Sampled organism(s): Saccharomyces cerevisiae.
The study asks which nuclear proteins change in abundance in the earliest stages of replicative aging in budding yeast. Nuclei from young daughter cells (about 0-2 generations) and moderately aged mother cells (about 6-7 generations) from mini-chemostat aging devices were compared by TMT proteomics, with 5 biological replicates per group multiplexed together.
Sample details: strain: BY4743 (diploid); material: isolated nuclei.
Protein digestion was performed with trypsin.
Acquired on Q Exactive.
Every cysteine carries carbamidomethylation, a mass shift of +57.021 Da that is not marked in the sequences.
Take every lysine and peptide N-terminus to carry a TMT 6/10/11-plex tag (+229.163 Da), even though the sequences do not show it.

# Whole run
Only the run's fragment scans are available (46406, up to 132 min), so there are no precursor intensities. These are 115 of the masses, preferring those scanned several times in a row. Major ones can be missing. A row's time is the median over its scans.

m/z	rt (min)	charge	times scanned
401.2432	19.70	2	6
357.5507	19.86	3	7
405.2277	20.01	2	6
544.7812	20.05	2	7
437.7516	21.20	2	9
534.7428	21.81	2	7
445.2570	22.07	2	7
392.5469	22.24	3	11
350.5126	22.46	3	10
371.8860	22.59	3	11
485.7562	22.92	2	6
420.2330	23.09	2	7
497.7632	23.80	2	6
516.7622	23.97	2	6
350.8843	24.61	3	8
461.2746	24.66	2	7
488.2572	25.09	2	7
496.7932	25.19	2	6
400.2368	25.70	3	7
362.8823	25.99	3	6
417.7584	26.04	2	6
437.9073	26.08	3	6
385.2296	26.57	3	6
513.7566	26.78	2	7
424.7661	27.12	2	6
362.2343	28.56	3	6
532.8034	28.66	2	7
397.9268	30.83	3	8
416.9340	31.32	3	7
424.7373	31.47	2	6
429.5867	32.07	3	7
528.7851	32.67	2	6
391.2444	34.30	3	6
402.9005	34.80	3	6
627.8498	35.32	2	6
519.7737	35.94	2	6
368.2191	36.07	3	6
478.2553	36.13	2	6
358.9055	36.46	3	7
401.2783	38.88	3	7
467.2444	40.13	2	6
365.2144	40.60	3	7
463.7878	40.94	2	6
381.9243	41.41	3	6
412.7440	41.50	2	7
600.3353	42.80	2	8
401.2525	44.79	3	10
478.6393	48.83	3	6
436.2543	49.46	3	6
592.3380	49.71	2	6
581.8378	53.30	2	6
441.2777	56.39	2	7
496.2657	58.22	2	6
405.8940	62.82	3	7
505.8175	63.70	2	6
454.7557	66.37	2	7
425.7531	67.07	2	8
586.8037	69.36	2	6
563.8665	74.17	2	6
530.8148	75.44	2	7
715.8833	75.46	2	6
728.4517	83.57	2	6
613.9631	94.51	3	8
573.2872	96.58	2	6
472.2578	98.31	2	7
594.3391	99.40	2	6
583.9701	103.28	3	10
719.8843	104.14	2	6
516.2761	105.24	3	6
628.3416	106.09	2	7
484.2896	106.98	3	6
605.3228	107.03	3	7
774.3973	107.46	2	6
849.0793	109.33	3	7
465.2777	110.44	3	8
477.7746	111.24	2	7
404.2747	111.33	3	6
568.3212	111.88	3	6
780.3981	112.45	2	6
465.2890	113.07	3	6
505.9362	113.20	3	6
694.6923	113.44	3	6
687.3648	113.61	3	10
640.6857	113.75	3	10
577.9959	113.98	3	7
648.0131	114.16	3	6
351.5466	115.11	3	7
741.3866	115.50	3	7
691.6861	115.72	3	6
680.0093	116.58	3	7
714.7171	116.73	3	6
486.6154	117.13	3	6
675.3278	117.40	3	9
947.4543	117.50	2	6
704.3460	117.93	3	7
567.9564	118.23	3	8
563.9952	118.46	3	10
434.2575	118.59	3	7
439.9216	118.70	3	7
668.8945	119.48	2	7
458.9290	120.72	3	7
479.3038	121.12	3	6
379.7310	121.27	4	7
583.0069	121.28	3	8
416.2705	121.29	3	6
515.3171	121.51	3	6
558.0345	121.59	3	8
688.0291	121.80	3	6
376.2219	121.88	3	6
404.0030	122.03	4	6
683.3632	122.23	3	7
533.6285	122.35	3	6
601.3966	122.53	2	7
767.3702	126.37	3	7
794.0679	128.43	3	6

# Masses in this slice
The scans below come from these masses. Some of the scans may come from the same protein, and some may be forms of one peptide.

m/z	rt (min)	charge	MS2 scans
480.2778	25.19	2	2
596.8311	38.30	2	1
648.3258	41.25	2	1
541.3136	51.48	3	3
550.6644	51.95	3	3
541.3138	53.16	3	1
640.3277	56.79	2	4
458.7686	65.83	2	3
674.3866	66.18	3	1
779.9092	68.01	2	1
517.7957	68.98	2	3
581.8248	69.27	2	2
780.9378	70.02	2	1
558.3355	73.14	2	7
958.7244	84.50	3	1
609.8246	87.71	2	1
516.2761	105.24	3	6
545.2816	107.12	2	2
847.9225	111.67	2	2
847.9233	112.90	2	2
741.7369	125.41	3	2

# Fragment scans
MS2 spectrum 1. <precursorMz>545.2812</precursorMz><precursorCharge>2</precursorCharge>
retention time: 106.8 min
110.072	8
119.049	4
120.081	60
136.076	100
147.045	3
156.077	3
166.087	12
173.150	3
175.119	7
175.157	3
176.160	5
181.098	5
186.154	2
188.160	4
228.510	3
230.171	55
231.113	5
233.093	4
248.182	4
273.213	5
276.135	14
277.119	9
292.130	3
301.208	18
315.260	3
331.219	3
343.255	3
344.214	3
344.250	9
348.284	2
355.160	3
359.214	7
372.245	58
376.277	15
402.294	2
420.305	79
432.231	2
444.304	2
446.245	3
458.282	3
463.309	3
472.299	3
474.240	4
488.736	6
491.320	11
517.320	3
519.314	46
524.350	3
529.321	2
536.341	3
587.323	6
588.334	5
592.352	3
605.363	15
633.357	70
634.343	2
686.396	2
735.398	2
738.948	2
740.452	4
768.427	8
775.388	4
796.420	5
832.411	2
Sequence: AAFNYQF (fairly confident)
What each peak is:
| m/z | ion |
|---|---|
| 136.076 | Imm-Y |
| 633.357 | b4+ |
| 120.081 | Imm-F |
| 372.245 | b2+ |
| 230.171 | whole tag |
| 519.314 | b3+ |
| 301.208 | b1+ |
| 605.363 | a4+ |
| 276.135 | y2-H2O+ |
| 166.087 | y1+ |
| 491.320 | a3+ |
| 344.250 | a2+ |
| 277.119 | y2-NH3+ |
| 768.427 | a5+ |
| 273.213 | a1+ |
| 796.420 | b5+ |
| 292.130 | internal YQ |

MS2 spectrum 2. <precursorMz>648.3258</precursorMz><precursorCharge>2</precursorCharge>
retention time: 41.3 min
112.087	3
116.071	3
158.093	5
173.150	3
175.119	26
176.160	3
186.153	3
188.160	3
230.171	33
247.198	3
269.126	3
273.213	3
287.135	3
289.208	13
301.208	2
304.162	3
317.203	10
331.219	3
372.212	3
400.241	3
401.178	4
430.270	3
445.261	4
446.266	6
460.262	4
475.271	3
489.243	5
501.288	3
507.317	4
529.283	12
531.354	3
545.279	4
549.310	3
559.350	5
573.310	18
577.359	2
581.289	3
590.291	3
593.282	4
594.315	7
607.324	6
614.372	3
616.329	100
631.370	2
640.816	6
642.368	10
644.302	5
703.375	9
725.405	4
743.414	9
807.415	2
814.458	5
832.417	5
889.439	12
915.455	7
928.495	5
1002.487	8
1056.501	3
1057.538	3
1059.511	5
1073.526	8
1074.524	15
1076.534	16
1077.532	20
Sequence: SM(+15.99)ELTANER (confident)
What each peak is:
| m/z | ion |
|---|---|
| 616.329 | parent-CH4SO++ |
| 230.171 | whole tag |
| 175.119 | y1+ |
| 289.208 | a1+ |
| 529.283 | b3-CH4SO+ |
| 317.203 | b1+ |
| 642.368 | b4-CH4SO+ |
| 743.414 | b5-CH4SO+ |
| 703.375 | y6+ |
| 915.455 | y8-CH4SO+ |
| 489.243 | y4+ |
| 814.458 | b6-CH4SO+ |
| 832.417 | y7+ |
| 928.495 | b7-CH4SO+ |
| 158.093 | y1-NH3+ |
| 401.178 | y3-NH3+ |
| 593.282 | b3+ |
| 112.087 | Imm-R-NH3 |
| 1057.538 | b8-CH4SO+ |
| 590.291 | y5+ |
| 304.162 | y2+ |
| 400.241 | b2-CH4SO+ |
| 287.135 | y2-NH3+ |
| 807.415 | b5+ |

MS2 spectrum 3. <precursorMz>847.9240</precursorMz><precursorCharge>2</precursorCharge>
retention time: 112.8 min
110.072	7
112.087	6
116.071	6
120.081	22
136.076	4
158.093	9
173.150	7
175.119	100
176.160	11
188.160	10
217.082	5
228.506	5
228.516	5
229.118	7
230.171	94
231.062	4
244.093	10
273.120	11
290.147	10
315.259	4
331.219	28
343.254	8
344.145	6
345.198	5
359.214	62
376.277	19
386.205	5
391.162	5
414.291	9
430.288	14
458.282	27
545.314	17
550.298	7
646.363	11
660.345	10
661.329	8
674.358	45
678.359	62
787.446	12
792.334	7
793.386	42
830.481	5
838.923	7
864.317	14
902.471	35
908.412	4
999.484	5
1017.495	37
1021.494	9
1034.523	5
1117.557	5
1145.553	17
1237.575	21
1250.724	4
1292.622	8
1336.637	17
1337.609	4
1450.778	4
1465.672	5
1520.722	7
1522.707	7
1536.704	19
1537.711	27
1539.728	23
Sequence: EVSELDDQFIDR (confident)
What each peak is:
| m/z | ion |
|---|---|
| 175.119 | y1+ |
| 230.171 | whole tag |
| 678.359 | y5+ |
| 359.214 | b1+ |
| 674.358 | b4+ |
| 793.386 | y6+ |
| 1017.495 | b7+ |
| 902.471 | b6+ |
| 331.219 | a1+ |
| 458.282 | b2+ |
| 120.081 | Imm-F |
| 1237.575 | y10+ |
| 1145.553 | b8+ |
| 1336.637 | y11+ |
| 545.314 | b3+ |
| 430.288 | a2+ |
| 787.446 | b5+ |
| 646.363 | a4+ |
| 273.120 | y2-NH3+ |
| 244.093 | internal DQ |
| 290.147 | y2+ |
| 660.345 | y5-H2O+ |
| 158.093 | y1-NH3+ |
| 1021.494 | y8+ |
| 661.329 | y5-NH3+ |
| 1292.622 | b9+ |
| 1520.722 | b11+ |
| 838.923 | parent-H2O++ |
| 550.298 | y4+ |
| 229.118 | internal LD |
| 112.087 | Imm-R-NH3 |
| 344.145 | internal LDD |
| 1117.557 | a8+ |
| 999.484 | b7-H2O+ |
| 391.162 | internal DQF |
| 386.205 | y3-NH3+ |
| 217.082 | internal SE |
| 908.412 | y7+ |
| 231.062 | internal DD |

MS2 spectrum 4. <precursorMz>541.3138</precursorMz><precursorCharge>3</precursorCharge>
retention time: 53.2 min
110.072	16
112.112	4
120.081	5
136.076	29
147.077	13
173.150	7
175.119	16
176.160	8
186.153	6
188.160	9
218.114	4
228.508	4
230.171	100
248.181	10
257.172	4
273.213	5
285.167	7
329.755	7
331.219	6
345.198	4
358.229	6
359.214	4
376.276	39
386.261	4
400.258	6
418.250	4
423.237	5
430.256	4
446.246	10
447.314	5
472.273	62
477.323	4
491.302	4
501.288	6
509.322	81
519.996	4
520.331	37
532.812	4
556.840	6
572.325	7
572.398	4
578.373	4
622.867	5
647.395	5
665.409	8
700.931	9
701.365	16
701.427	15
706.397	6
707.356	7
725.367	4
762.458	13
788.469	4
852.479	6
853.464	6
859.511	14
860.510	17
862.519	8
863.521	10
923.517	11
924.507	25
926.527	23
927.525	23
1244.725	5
Sequence: QNPPPPPSTTK (confident)
What each peak is:
| m/z | ion |
|---|---|
| 230.171 | whole tag |
| 472.273 | b2+ |
| 376.276 | y1+ |
| 859.511 | y6+ |
| 762.458 | y5+ |
| 665.409 | y4+ |
| 358.229 | b1+ |
| 647.395 | y4-H2O+ |
| 578.373 | y3+ |
| 430.256 | y6++ |
| 477.323 | y2+ |

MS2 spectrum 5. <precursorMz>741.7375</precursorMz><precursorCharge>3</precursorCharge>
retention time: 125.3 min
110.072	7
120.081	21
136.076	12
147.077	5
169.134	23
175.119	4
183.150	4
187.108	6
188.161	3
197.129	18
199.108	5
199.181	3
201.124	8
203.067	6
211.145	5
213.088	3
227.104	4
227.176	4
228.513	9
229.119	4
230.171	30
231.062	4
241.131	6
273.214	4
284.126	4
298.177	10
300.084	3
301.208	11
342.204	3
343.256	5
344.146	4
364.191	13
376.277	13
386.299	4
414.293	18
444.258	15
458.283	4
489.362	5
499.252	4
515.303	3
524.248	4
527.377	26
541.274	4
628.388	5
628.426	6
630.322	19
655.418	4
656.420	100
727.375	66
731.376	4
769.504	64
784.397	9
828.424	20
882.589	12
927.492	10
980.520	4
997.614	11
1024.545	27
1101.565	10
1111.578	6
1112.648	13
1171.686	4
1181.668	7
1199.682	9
Sequence: ALLELLDDSPVTPGETRPA (confident)
What each peak is:
| m/z | ion |
|---|---|
| 656.420 | b4+ |
| 727.375 | y7+ |
| 769.504 | b5+ |
| 230.171 | whole tag |
| 1024.545 | y10+ |
| 527.377 | b3+ |
| 169.134 | internal PV-CO |
| 828.424 | y8+ |
| 630.322 | y6+ |
| 414.293 | b2+ |
| 197.129 | internal PV |
| 444.258 | y4+ |
| 1112.648 | b8+ |
| 364.191 | y7++ |
| 882.589 | b6+ |
| 301.208 | b1+ |
| 997.614 | b7+ |
| 298.177 | internal PVT |
| 927.492 | y9+ |
| 1199.682 | b9+ |
| 784.397 | y15++ |
| 201.124 | internal VT |
| 1181.668 | b9-H2O+ |
| 1111.578 | y11+ |
| 187.108 | y2+ |
| 203.067 | internal DS |
| 628.426 | a4+ |
| 199.108 | internal TP |
| 229.119 | internal LD |
| 273.214 | a1+ |
| 541.274 | internal PGETR |
| 227.176 | internal LL |
| 386.299 | a2+ |
| 344.146 | internal LDD |
| 284.126 | internal PGE |
| 1171.686 | a9+ |
| 231.062 | internal DD |
| 199.181 | internal LL-CO |
| 342.204 | internal LLD |

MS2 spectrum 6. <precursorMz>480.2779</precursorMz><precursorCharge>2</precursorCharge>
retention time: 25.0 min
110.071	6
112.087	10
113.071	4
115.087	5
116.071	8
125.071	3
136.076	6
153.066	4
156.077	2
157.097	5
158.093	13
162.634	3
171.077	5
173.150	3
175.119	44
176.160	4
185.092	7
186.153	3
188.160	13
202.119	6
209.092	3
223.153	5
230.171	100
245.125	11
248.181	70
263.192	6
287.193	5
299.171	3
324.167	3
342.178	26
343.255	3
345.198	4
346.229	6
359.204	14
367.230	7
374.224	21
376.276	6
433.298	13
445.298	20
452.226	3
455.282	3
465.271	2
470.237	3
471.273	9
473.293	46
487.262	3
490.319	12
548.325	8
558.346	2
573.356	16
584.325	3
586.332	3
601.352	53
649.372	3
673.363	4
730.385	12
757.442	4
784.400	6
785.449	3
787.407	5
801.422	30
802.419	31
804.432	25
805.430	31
Sequence: GSVQPSR (confident)
What each peak is:
| m/z | ion |
|---|---|
| 230.171 | whole tag |
| 601.352 | b4+ |
| 473.293 | b3+ |
| 175.119 | y1+ |
| 342.178 | y3-NH3+ |
| 374.224 | b2+ |
| 445.298 | a3+ |
| 573.356 | a4+ |
| 359.204 | y3+ |
| 158.093 | y1-NH3+ |
| 245.125 | y2-NH3+ |
| 112.087 | Imm-R-NH3 |
| 471.273 | parent-H2O++ |
| 346.229 | a2+ |
| 287.193 | b1+ |
| 673.363 | y6+ |
| 487.262 | y4+ |
| 586.332 | y5+ |
| 470.237 | y4-NH3+ |
| 584.325 | b4-NH3+ |
| 455.282 | b3-H2O+ |

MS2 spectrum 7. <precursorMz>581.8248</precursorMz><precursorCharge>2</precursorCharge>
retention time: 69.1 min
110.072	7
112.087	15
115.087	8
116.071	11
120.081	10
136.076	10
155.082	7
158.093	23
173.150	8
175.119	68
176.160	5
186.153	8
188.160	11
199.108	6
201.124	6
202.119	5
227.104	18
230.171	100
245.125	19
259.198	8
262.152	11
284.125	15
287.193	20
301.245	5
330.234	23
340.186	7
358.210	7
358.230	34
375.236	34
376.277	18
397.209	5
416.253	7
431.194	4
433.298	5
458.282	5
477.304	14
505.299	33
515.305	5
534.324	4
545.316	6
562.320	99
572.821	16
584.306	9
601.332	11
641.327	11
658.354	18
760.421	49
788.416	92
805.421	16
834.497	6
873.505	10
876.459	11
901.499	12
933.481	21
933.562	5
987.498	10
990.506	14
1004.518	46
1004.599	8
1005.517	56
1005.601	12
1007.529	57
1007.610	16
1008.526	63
Sequence: GAFGPELSR (confident)
What each peak is:
| m/z | ion |
|---|---|
| 230.171 | whole tag |
| 562.320 | b4+ |
| 788.416 | b6+ |
| 175.119 | y1+ |
| 760.421 | a6+ |
| 375.236 | y3+ |
| 358.230 | b2+ |
| 505.299 | b3+ |
| 158.093 | y1-NH3+ |
| 330.234 | a2+ |
| 287.193 | b1+ |
| 245.125 | y2-NH3+ |
| 227.104 | internal PE |
| 658.354 | y6+ |
| 805.421 | y7+ |
| 572.821 | parent-H2O++ |
| 284.125 | internal GPE |
| 112.087 | Imm-R-NH3 |
| 477.304 | a3+ |
| 901.499 | b7+ |
| 601.332 | y5+ |
| 262.152 | y2+ |
| 876.459 | y8+ |
| 641.327 | y6-NH3+ |
| 120.081 | Imm-F |
| 873.505 | a7+ |
| 584.306 | y5-NH3+ |
| 259.198 | a1+ |
| 340.186 | internal PEL |
| 358.210 | y3-NH3+ |
| 155.082 | internal GP |
| 199.108 | internal PE-CO |
| 201.124 | internal LS |
| 397.209 | internal GPEL |
| 534.324 | a4+ |
| 431.194 | internal FGPE |

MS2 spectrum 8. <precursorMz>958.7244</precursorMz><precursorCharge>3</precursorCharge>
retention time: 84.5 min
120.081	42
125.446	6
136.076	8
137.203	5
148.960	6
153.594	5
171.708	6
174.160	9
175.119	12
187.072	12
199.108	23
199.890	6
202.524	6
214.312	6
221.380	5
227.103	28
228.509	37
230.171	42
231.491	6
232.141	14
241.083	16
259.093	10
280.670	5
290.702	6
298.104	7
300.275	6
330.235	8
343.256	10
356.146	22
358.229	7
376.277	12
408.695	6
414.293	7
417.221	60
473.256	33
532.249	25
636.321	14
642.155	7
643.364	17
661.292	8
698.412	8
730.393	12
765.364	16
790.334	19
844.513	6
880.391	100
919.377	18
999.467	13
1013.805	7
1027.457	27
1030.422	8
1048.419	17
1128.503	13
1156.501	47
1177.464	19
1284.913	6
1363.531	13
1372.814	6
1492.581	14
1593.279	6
Sequence: QDYEDFEPEEGEEEEEEDGQGR (confident)
What each peak is:
| m/z | ion |
|---|---|
| 880.391 | b5+ |
| 417.221 | y4+ |
| 1156.501 | b7+ |
| 120.081 | Imm-F |
| 230.171 | whole tag |
| 473.256 | b2+ |
| 227.103 | internal EP |
| 1027.457 | b6+ |
| 532.249 | y5+ |
| 199.108 | internal EP-CO |
| 356.146 | internal EPE |
| 790.334 | y7+ |
| 1177.464 | y10+ |
| 919.377 | y8+ |
| 1048.419 | y9+ |
| 765.364 | b4+ |
| 241.083 | internal EE-H2O |
| 232.141 | y2+ |
| 636.321 | b3+ |
| 1492.581 | y13+ |
| 1128.503 | a7+ |
| 999.467 | a6+ |
| 1363.531 | y12+ |
| 187.072 | internal EG |
| 175.119 | y1+ |
| 259.093 | internal EE |
| 330.235 | a1+ |
| 661.292 | y6+ |
| 136.076 | Imm-Y |
| 358.229 | b1+ |

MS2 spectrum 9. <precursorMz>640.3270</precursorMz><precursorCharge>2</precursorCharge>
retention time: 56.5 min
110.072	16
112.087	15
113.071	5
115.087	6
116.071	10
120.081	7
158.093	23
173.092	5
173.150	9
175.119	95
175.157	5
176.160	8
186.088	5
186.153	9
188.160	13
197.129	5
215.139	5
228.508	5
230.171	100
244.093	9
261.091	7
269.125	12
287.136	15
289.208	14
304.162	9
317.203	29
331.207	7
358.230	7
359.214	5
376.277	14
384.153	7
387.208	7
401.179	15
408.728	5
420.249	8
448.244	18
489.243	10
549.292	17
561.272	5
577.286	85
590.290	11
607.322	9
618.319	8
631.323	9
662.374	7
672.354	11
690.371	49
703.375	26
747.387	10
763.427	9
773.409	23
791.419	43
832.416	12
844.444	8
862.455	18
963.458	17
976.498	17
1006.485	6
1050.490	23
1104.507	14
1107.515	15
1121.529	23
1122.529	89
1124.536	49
Compared with scan 2, the neutral mass is about 16.00 Da lighter. Recurring here: scan 2's b1+, y1+, y2+, y4+, y5+, y6+ and y7+. Moved by the same mass: scan 2's b3+ to 577.286, b5+ to 791.419.
Sequence: SMELTANER (confident)
What each peak is:
| m/z | ion |
|---|---|
| 230.171 | whole tag |
| 175.119 | y1+ |
| 577.286 | b3+ |
| 690.371 | b4+ |
| 791.419 | b5+ |
| 317.203 | b1+ |
| 703.375 | y6+ |
| 158.093 | y1-NH3+ |
| 773.409 | b5-H2O+ |
| 862.455 | b6+ |
| 448.244 | b2+ |
| 976.498 | b7+ |
| 549.292 | a3+ |
| 963.458 | y8+ |
| 287.136 | y2-NH3+ |
| 401.179 | y3-NH3+ |
| 112.087 | Imm-R-NH3 |
| 289.208 | a1+ |
| 832.416 | y7+ |
| 590.290 | y5+ |
| 672.354 | b4-H2O+ |
| 489.243 | y4+ |
| 763.427 | a5+ |
| 244.093 | internal NE |
| 304.162 | y2+ |
| 631.323 | parent-H2O++ |
| 844.444 | b6-H2O+ |
| 420.249 | a2+ |
| 662.374 | a4+ |
| 261.091 | internal ME |
| 173.092 | internal TA |
| 197.129 | internal LT-H2O |
| 215.139 | internal LT |
| 186.088 | internal AN |

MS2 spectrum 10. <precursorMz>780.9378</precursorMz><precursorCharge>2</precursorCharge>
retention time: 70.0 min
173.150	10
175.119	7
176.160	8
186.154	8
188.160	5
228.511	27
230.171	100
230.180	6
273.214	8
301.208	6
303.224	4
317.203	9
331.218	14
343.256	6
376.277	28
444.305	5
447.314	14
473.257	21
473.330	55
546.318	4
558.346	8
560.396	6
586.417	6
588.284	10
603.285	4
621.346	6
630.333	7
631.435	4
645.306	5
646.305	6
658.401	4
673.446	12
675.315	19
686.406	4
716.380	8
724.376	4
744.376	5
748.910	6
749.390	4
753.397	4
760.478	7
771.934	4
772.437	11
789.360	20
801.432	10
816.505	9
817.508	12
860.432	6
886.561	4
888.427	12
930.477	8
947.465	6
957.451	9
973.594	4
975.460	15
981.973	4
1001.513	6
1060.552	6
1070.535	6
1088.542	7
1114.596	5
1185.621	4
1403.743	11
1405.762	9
Sequence: AGDSDNVSLPK (confident)
What each peak is:
| m/z | ion |
|---|---|
| 230.171 | whole tag |
| 473.330 | y2+ |
| 376.277 | y1+ |
| 473.257 | b3+ |
| 789.360 | b6+ |
| 675.315 | b5+ |
| 975.460 | b8+ |
| 888.427 | b7+ |
| 673.446 | y4+ |
| 957.451 | b8-H2O+ |
| 273.214 | a1+ |
| 1088.542 | b9+ |
| 586.417 | y3+ |
| 1070.535 | b9-H2O+ |
| 860.432 | a7+ |
| 301.208 | b1+ |
| 947.465 | a8+ |
| 1060.552 | a9+ |
| 771.934 | parent-H2O++ |
| 886.561 | y6+ |

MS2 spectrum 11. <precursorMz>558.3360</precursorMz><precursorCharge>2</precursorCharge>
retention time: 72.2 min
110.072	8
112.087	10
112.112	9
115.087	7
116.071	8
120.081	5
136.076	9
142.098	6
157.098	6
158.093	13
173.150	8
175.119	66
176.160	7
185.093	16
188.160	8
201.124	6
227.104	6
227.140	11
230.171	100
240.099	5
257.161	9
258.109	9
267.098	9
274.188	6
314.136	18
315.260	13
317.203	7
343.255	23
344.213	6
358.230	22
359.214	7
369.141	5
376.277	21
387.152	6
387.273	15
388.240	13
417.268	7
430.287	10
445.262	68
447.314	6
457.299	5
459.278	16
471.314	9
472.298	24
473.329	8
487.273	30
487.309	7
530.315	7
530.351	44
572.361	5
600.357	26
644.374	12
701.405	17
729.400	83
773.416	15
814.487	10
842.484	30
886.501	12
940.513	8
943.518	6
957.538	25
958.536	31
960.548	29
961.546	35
Sequence: LEQELVR (fairly confident); alternatively IEQELVR (doubtful)
I/L variants: identical fragment masses.
What each peak is for the first candidate:
| m/z | ion |
|---|---|
| 230.171 | whole tag |
| 729.400 | b4+ |
| 175.119 | y1+ |
| 842.484 | b5+ |
| 600.357 | b3+ |
| 472.298 | b2+ |
| 343.255 | b1+ |
| 701.405 | a4+ |
| 773.416 | y6+ |
| 387.273 | y3+ |
| 315.260 | a1+ |
| 158.093 | y1-NH3+ |
| 644.374 | y5+ |
| 112.087 | Imm-R-NH3 |
| 814.487 | a5+ |
| 257.161 | y2-NH3+ |
| 274.188 | y2+ |
| 387.152 | internal EQE |
| 369.141 | internal EQE-H2O |
| 572.361 | a3+ |

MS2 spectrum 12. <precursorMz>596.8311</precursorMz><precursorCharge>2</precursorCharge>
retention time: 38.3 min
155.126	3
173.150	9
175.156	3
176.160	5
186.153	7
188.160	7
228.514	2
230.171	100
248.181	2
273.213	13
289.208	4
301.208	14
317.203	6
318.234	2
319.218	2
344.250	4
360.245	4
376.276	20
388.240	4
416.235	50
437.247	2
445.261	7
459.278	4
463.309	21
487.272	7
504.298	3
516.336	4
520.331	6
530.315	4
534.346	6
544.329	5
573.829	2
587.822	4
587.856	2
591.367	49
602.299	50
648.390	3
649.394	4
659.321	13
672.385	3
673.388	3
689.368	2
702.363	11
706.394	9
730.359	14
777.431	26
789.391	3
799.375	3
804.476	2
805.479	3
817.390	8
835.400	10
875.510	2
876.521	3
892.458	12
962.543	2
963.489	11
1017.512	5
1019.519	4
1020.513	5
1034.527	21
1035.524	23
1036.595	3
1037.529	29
Sequence: ADADGASK (confident)
What each peak is:
| m/z | ion |
|---|---|
| 230.171 | whole tag |
| 416.235 | b2+ |
| 602.299 | b4+ |
| 591.367 | y4+ |
| 777.431 | y6+ |
| 463.309 | y2+ |
| 376.276 | y1+ |
| 730.359 | b6+ |
| 301.208 | b1+ |
| 659.321 | b5+ |
| 273.213 | a1+ |
| 892.458 | y7+ |
| 702.363 | a6+ |
| 706.394 | y5+ |
| 817.390 | b7+ |
| 487.272 | b3+ |
| 534.346 | y3+ |
| 516.336 | y3-H2O+ |
| 388.240 | a2+ |
| 587.822 | parent-H2O++ |
| 459.278 | a3+ |
| 789.391 | a7+ |
| 799.375 | b7-H2O+ |
| 689.368 | y5-NH3+ |

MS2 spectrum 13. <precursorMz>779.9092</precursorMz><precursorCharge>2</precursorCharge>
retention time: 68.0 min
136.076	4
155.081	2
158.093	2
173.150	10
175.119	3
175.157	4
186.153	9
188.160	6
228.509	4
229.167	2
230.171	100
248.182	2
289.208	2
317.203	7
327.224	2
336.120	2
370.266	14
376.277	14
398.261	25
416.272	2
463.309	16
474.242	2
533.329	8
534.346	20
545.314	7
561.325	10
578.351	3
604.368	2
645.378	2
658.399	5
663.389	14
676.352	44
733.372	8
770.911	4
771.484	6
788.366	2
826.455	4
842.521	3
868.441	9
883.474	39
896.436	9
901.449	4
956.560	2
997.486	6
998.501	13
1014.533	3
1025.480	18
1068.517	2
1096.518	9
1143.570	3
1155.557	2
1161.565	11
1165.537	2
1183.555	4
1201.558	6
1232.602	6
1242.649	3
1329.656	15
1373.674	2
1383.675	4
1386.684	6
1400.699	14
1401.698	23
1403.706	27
Sequence: PAYDGYEASK (confident)
What each peak is:
| m/z | ion |
|---|---|
| 230.171 | whole tag |
| 676.352 | b4+ |
| 883.474 | y6+ |
| 398.261 | b2+ |
| 534.346 | y3+ |
| 1025.480 | b7+ |
| 463.309 | y2+ |
| 376.277 | y1+ |
| 370.266 | a2+ |
| 663.389 | y4+ |
| 998.501 | y7+ |
| 1161.565 | y8+ |
| 561.325 | b3+ |
| 896.436 | b6+ |
| 1096.518 | b8+ |
| 868.441 | a6+ |
| 533.329 | a3+ |
| 733.372 | b5+ |
| 997.486 | a7+ |
| 1232.602 | y9+ |
| 1183.555 | b9+ |
| 826.455 | y5+ |
| 770.911 | parent-H2O++ |
| 136.076 | Imm-Y |
| 1068.517 | a8+ |
| 645.378 | y4-H2O+ |
| 1155.557 | a9+ |
| 327.224 | b1+ |
| 1165.537 | b9-H2O+ |
| 336.120 | internal YDG |

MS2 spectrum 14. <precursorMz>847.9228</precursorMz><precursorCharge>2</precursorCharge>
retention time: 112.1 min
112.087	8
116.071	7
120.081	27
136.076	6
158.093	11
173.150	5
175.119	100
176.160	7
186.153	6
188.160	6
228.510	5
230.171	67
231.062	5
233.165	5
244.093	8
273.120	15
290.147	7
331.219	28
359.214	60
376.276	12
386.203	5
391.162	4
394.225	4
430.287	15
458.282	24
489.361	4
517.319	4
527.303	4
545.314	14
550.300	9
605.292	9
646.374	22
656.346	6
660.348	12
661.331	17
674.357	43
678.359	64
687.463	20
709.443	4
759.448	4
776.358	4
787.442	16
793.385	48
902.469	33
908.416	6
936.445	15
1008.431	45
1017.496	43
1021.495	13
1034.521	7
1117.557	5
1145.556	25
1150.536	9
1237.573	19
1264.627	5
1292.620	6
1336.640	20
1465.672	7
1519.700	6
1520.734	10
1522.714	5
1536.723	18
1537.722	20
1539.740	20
Same precursor as scan 3. Shared peaks include that scan's y2+, y4+, y5+, y6+, y7+, y8+, y10+ and y11+.
Sequence: EVSELDDQFIDR (confident)
What each peak is:
| m/z | ion |
|---|---|
| 175.119 | y1+ |
| 230.171 | whole tag |
| 678.359 | y5+ |
| 359.214 | b1+ |
| 793.385 | y6+ |
| 674.357 | b4+ |
| 1017.496 | b7+ |
| 902.469 | b6+ |
| 331.219 | a1+ |
| 120.081 | Imm-F |
| 1145.556 | b8+ |
| 458.282 | b2+ |
| 1336.640 | y11+ |
| 1237.573 | y10+ |
| 661.331 | y5-NH3+ |
| 787.442 | b5+ |
| 273.120 | y2-NH3+ |
| 430.287 | a2+ |
| 545.314 | b3+ |
| 1021.495 | y8+ |
| 660.348 | y5-H2O+ |
| 158.093 | y1-NH3+ |
| 1520.734 | b11+ |
| 1150.536 | y9+ |
| 550.300 | y4+ |
| 244.093 | internal DQ |
| 112.087 | Imm-R-NH3 |
| 290.147 | y2+ |
| 908.416 | y7+ |
| 1292.620 | b9+ |
| 656.346 | b4-H2O+ |
| 231.062 | internal DD |
| 1117.557 | a8+ |
| 1264.627 | a9+ |
| 386.203 | y3-NH3+ |
| 776.358 | y6-NH3+ |
| 391.162 | internal DQF |
| 759.448 | a5+ |
| 527.303 | b3-H2O+ |
| 517.319 | a3+ |

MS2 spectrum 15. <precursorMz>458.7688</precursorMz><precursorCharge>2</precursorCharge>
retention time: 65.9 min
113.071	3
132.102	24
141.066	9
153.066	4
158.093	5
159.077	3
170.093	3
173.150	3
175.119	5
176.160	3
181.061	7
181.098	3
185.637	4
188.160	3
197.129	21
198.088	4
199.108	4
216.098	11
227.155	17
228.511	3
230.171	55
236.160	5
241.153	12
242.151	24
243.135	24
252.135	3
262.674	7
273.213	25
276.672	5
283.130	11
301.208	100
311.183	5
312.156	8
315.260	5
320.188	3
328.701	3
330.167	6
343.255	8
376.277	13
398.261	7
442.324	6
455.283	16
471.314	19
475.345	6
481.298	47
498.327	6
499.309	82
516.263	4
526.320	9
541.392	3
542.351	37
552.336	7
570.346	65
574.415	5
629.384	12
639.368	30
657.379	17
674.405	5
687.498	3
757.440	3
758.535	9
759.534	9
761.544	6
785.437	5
Sequence: APTASQL (confident)
What each peak is:
| m/z | ion |
|---|---|
| 301.208 | b1+ |
| 499.309 | b3+ |
| 570.346 | b4+ |
| 230.171 | whole tag |
| 481.298 | b3-H2O+ |
| 542.351 | a4+ |
| 639.368 | b5-H2O+ |
| 273.213 | a1+ |
| 242.151 | y2-H2O+ |
| 243.135 | y2-NH3+ |
| 132.102 | y1+ |
| 471.314 | a3+ |
| 657.379 | b5+ |
| 629.384 | a5+ |
| 216.098 | internal SQ |
| 141.066 | internal AS-H2O |
| 398.261 | b2+ |
| 552.336 | b4-H2O+ |
| 330.167 | y3-NH3+ |
| 785.437 | b6+ |
| 199.108 | internal PT |
| 198.088 | internal SQ-H2O |
| 159.077 | internal AS |
| 181.098 | internal PT-H2O |
| 757.440 | a6+ |

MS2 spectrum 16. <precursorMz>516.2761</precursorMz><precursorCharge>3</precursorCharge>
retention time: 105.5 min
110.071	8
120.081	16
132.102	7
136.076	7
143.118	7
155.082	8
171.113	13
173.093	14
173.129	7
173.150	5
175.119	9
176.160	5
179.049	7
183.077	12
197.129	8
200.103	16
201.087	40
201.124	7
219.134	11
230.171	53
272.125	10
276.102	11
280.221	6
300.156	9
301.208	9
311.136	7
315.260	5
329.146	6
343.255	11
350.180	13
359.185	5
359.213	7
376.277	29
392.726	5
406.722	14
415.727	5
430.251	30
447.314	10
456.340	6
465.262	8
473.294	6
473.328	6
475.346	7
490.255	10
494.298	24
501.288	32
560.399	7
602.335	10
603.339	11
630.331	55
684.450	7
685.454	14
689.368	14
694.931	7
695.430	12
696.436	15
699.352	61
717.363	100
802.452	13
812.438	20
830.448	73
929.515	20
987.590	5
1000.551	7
Sequence: AEAESLVAEAQLS (confident)
What each peak is:
| m/z | ion |
|---|---|
| 717.363 | b5+ |
| 830.448 | b6+ |
| 699.352 | b5-H2O+ |
| 630.331 | b4+ |
| 230.171 | whole tag |
| 201.087 | internal EA |
| 501.288 | b3+ |
| 430.251 | b2+ |
| 929.515 | b7+ |
| 812.438 | b6-H2O+ |
| 200.103 | internal AQ |
| 173.093 | internal EA-CO |
| 689.368 | a5+ |
| 802.452 | a6+ |
| 171.113 | internal VA |
| 183.077 | internal EA-H2O |
| 219.134 | y2+ |
| 602.335 | a4+ |
| 272.125 | internal AEA |
| 301.208 | b1+ |
| 300.156 | internal VAE |
| 143.118 | internal VA-CO |
| 201.124 | y2-H2O+ |
| 1000.551 | b8+ |
| 311.136 | internal EAQ-H2O |
| 473.294 | a3+ |
| 329.146 | internal EAQ |

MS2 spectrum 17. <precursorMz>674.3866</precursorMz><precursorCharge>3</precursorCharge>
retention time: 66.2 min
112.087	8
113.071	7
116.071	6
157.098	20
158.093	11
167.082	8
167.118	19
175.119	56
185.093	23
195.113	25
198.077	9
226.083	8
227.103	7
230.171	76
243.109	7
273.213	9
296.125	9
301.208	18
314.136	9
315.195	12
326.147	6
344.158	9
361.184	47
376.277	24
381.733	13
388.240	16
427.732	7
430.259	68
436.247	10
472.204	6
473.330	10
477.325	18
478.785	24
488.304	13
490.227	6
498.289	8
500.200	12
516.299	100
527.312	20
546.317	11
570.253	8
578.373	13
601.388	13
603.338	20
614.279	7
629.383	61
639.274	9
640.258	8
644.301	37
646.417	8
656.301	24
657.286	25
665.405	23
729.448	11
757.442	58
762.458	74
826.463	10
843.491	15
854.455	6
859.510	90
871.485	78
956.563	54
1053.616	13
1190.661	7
Relative to scan 4, this peptide measures about 399.22 Da heavier. The peaks in common include scan 4's y1+, y2+, y3+, y4+, y5+, y6+ and y6++. Shifted by that mass: that scan's b1+ to 757.442 (b5+ here), b2+ to 871.485 (b6+ here).
Sequence: ASQLQNPPPPPSTTK (confident)
What each peak is:
| m/z | ion |
|---|---|
| 516.299 | b3+ |
| 859.510 | y6+ |
| 871.485 | b6+ |
| 230.171 | whole tag |
| 762.458 | y5+ |
| 430.259 | y6++ |
| 629.383 | b4+ |
| 757.442 | b5+ |
| 956.563 | y7+ |
| 195.113 | internal PP |
| 376.277 | y1+ |
| 478.785 | y7++ |
| 185.093 | internal PS |
| 665.405 | y4+ |
| 527.312 | y8++ |
| 157.098 | internal PS-CO |
| 167.118 | internal PP-CO |
| 301.208 | b1+ |
| 477.325 | y2+ |
| 388.240 | b2+ |
| 843.491 | a6+ |
| 601.388 | a4+ |
| 381.733 | y5++ |
| 1053.616 | y8+ |
| 488.304 | a3+ |
| 578.373 | y3+ |
| 729.448 | a5+ |
| 273.213 | a1+ |
| 167.082 | internal PS-H2O |
| 498.289 | b3-H2O+ |
| 243.109 | internal QN |
| 854.455 | b6-NH3+ |

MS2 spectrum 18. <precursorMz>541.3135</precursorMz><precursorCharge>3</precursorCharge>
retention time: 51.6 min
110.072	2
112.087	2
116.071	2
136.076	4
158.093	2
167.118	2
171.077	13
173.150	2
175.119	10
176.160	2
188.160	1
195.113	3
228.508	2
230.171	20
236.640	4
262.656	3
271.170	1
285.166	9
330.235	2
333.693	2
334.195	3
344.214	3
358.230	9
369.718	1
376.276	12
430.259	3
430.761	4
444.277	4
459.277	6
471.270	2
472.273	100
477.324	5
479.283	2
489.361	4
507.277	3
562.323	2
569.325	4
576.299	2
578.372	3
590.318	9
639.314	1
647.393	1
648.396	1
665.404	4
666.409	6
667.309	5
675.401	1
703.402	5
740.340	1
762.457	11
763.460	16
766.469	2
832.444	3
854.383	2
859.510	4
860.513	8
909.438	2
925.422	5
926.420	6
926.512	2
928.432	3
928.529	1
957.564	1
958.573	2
Same precursor as scan 4, but 2 min earlier. Recurring here: that scan's b2+, y1+, y2+, y3+, y4+, y5+, y6+ and y6++.
Sequence: QNPPPPPSTTK (confident)
What each peak is:
| m/z | ion |
|---|---|
| 472.273 | b2+ |
| 230.171 | whole tag |
| 376.276 | y1+ |
| 762.457 | y5+ |
| 358.230 | b1+ |
| 477.324 | y2+ |
| 859.510 | y6+ |
| 665.404 | y4+ |
| 569.325 | b3+ |
| 444.277 | a2+ |
| 578.372 | y3+ |
| 430.259 | y6++ |
| 195.113 | internal PP |
| 167.118 | internal PP-CO |
| 330.235 | a1+ |
| 647.393 | y4-H2O+ |

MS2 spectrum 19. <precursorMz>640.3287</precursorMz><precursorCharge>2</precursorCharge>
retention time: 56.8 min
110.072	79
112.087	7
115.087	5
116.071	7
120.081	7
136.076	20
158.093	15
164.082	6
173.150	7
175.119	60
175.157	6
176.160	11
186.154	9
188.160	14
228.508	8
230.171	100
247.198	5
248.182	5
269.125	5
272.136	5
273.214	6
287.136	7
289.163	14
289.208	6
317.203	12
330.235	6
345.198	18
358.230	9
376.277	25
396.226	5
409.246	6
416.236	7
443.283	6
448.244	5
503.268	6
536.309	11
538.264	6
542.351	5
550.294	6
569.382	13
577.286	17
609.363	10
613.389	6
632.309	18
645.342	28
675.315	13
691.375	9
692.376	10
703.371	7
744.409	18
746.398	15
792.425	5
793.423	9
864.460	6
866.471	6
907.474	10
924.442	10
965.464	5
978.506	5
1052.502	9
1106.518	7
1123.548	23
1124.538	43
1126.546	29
The same precursor as scan 9 and at about the same time. Shared peaks include scan 9's b1+, b2+, b3+, y1+ and y6+.
Sequence: SMELTANER (fairly confident)
What each peak is:
| m/z | ion |
|---|---|
| 230.171 | whole tag |
| 175.119 | y1+ |
| 577.286 | b3+ |
| 158.093 | y1-NH3+ |
| 317.203 | b1+ |
| 703.371 | y6+ |
| 287.136 | y2-NH3+ |
| 112.087 | Imm-R-NH3 |
| 289.208 | a1+ |
| 448.244 | b2+ |

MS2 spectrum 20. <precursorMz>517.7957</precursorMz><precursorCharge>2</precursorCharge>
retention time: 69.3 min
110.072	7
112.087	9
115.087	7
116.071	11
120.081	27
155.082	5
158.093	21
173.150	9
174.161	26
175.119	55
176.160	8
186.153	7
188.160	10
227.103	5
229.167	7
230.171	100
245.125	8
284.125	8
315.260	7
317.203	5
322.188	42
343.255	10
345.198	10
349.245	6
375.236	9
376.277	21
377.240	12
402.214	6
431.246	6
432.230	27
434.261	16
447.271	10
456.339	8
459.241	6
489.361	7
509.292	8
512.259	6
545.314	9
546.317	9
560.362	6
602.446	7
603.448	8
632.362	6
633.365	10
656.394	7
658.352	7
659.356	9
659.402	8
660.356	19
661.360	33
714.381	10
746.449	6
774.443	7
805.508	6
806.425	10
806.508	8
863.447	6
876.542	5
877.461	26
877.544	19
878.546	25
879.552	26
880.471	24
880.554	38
Against scan 7, this peptide measures about 128.06 Da lighter. The peaks in common include that scan's y1+, y3+ and y6+. Shifted by that mass: that scan's b3+ to 377.240 (b1+ here), b4+ to 434.261 (b2+ here), b6+ to 660.356 (b4+ here).
Sequence: FGPELSR (fairly confident)
What each peak is:
| m/z | ion |
|---|---|
| 230.171 | whole tag |
| 175.119 | y1+ |
| 120.081 | Imm-F |
| 158.093 | y1-NH3+ |
| 660.356 | b4+ |
| 434.261 | b2+ |
| 377.240 | b1+ |
| 112.087 | Imm-R-NH3 |
| 375.236 | y3+ |
| 245.125 | y2-NH3+ |
| 658.352 | y6+ |
| 632.362 | a4+ |
| 349.245 | a1+ |

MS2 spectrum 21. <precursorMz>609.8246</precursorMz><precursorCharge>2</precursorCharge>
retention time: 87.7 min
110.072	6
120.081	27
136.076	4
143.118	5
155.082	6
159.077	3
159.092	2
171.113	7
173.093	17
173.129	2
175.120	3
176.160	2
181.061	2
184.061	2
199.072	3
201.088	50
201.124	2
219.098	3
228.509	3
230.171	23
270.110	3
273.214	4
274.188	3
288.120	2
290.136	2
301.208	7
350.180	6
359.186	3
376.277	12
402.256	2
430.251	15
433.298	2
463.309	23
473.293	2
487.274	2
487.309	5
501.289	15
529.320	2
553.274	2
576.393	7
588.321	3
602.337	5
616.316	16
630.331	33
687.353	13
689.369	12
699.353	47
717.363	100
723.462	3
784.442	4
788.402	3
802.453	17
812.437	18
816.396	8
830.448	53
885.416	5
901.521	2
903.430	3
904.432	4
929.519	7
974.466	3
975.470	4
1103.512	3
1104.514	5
Relative to scan 16, the neutral mass is about 328.17 Da lighter. The peaks in common include scan 16's b1+, b2+, b3+, b4+, b5+, b6+ and b7+.
Sequence: AEAESLVAEA (confident)
What each peak is:
| m/z | ion |
|---|---|
| 717.363 | b5+ |
| 830.448 | b6+ |
| 201.088 | y2-H2O+ |
| 699.353 | b5-H2O+ |
| 630.331 | b4+ |
| 230.171 | whole tag |
| 812.437 | b6-H2O+ |
| 802.453 | a6+ |
| 430.251 | b2+ |
| 501.289 | b3+ |
| 689.369 | a5+ |
| 301.208 | b1+ |
| 929.519 | b7+ |
| 171.113 | internal VA |
| 602.337 | a4+ |
| 143.118 | internal VA-CO |
| 273.214 | a1+ |
| 219.098 | y2+ |
| 270.110 | internal AES-H2O |
| 402.256 | a2+ |
| 290.136 | y3+ |
| 201.124 | internal SL |
| 901.521 | a7+ |
| 473.293 | a3+ |
| 173.129 | internal SL-CO |
| 288.120 | internal AES |

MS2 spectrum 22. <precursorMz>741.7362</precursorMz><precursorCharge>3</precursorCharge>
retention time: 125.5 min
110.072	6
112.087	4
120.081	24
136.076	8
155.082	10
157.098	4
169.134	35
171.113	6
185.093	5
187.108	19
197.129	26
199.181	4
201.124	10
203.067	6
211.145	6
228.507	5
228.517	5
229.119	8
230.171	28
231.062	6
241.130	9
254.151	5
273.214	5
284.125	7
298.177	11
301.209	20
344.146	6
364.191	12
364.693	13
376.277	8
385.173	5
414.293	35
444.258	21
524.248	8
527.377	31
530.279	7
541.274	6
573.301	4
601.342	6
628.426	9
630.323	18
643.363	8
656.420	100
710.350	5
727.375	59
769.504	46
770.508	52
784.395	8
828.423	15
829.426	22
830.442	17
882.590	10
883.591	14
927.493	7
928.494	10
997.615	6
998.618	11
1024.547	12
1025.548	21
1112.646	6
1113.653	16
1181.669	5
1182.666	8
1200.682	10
The same precursor as scan 5 and at about the same time. Shared peaks include scan 5's y2+, y4+, y6+, y7+, y7++, y8+, y9+ and y10+.
Sequence: ALLELLDDSPVTPGETRPA (confident)
What each peak is:
| m/z | ion |
|---|---|
| 656.420 | b4+ |
| 727.375 | y7+ |
| 769.504 | b5+ |
| 169.134 | internal PV-CO |
| 414.293 | b2+ |
| 527.377 | b3+ |
| 230.171 | whole tag |
| 197.129 | internal PV |
| 444.258 | y4+ |
| 301.209 | b1+ |
| 187.108 | y2+ |
| 630.323 | y6+ |
| 828.423 | y8+ |
| 364.191 | y7++ |
| 1024.547 | y10+ |
| 298.177 | internal PVT |
| 882.590 | b6+ |
| 201.124 | internal VT |
| 155.082 | internal PG |
| 628.426 | a4+ |
| 229.119 | internal LD |
| 284.125 | internal PGE |
| 927.493 | y9+ |
| 541.274 | internal PGETR |
| 344.146 | internal LDD |
| 997.615 | b7+ |
| 203.067 | internal DS |
| 231.062 | internal DD |
| 1112.646 | b8+ |
| 710.350 | y7-NH3+ |
| 185.093 | internal SP |
| 1181.669 | b9-H2O+ |
| 385.173 | internal TPGE |
| 273.214 | a1+ |
| 573.301 | y5+ |
| 112.087 | Imm-R-NH3 |
| 157.098 | internal SP-CO |

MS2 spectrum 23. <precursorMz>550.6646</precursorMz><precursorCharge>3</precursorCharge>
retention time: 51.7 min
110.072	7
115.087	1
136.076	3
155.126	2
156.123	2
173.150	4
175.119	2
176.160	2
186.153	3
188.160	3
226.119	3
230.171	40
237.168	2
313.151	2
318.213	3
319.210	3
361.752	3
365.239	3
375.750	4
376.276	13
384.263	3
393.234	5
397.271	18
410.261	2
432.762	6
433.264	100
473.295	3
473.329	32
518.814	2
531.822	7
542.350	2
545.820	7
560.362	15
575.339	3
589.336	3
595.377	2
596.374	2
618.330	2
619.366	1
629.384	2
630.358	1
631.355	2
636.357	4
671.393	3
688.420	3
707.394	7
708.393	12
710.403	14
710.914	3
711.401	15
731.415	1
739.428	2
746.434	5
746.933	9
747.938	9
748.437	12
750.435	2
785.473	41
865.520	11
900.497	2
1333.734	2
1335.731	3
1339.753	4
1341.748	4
Sequence: YKDPQSPK (confident)
What each peak is:
| m/z | ion |
|---|---|
| 433.264 | b3++ |
| 785.473 | y5+ |
| 230.171 | whole tag |
| 473.329 | y2+ |
| 560.362 | y3+ |
| 376.276 | y1+ |
| 865.520 | b3+ |
| 545.820 | b5++ |
| 393.234 | b1+ |
| 375.750 | b2++ |
| 688.420 | y4+ |
| 365.239 | a1+ |
| 136.076 | Imm-Y |
| 473.295 | internal KD |
| 589.336 | b6++ |
| 226.119 | internal PQ |
| 671.393 | y4-NH3+ |
| 629.384 | y7++ |
| 542.350 | y3-H2O+ |
| 900.497 | y6+ |
| 313.151 | internal PQS |
| 237.168 | y2++ |

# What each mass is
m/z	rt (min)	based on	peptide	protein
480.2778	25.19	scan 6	GSVQPSR	PIL1
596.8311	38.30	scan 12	ADADGASK	ALG5
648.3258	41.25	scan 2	SM(+15.99)ELTANER	PIL1
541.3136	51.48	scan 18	QNPPPPPSTTK	PIL1
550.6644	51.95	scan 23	YKDPQSPK	PIL1
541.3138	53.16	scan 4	QNPPPPPSTTK	PIL1
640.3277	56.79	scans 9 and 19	SMELTANER	PIL1
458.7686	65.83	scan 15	APTASQL	PIL1
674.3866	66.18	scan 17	ASQLQNPPPPPSTTK	PIL1
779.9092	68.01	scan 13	PAYDGYEASK	PIL1
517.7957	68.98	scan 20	FGPELSR	PIL1
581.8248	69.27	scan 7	GAFGPELSR	PIL1
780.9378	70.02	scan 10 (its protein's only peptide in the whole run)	AGDSDNVSLPK	NCB2 (rests on one peptide)
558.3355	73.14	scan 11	LEQELVR	PIL1 (or a close relative)
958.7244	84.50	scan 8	QDYEDFEPEEGEEEEEEDGQGR	PIL1
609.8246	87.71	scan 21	AEAESLVAEA	PIL1 (or a close relative)
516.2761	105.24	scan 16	AEAESLVAEAQLS	PIL1 (or a close relative)
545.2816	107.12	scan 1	AAFNYQF	PIL1
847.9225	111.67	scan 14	EVSELDDQFIDR	PIL1
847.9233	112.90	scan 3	EVSELDDQFIDR	PIL1
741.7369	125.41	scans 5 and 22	ALLELLDDSPVTPGETRPA	PIL1

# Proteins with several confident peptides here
- Scans 1, 2, 3, 4, 5, 6, 7, 8, 9, 11, 13, 14, 15, 16, 17, 18, 19, 20, 21, 22 and 23: 16 peptides of Sphingolipid long chain base-responsive protein PIL1 (PIL1, P53252). These scans cover residues 12-29, 48-56, 71-79, 110-121, 137-143, 158-165, 169-188, 197-203, 222-248 and 276-297 of its 339 residues. 3 of the peptides could also come from a close relative.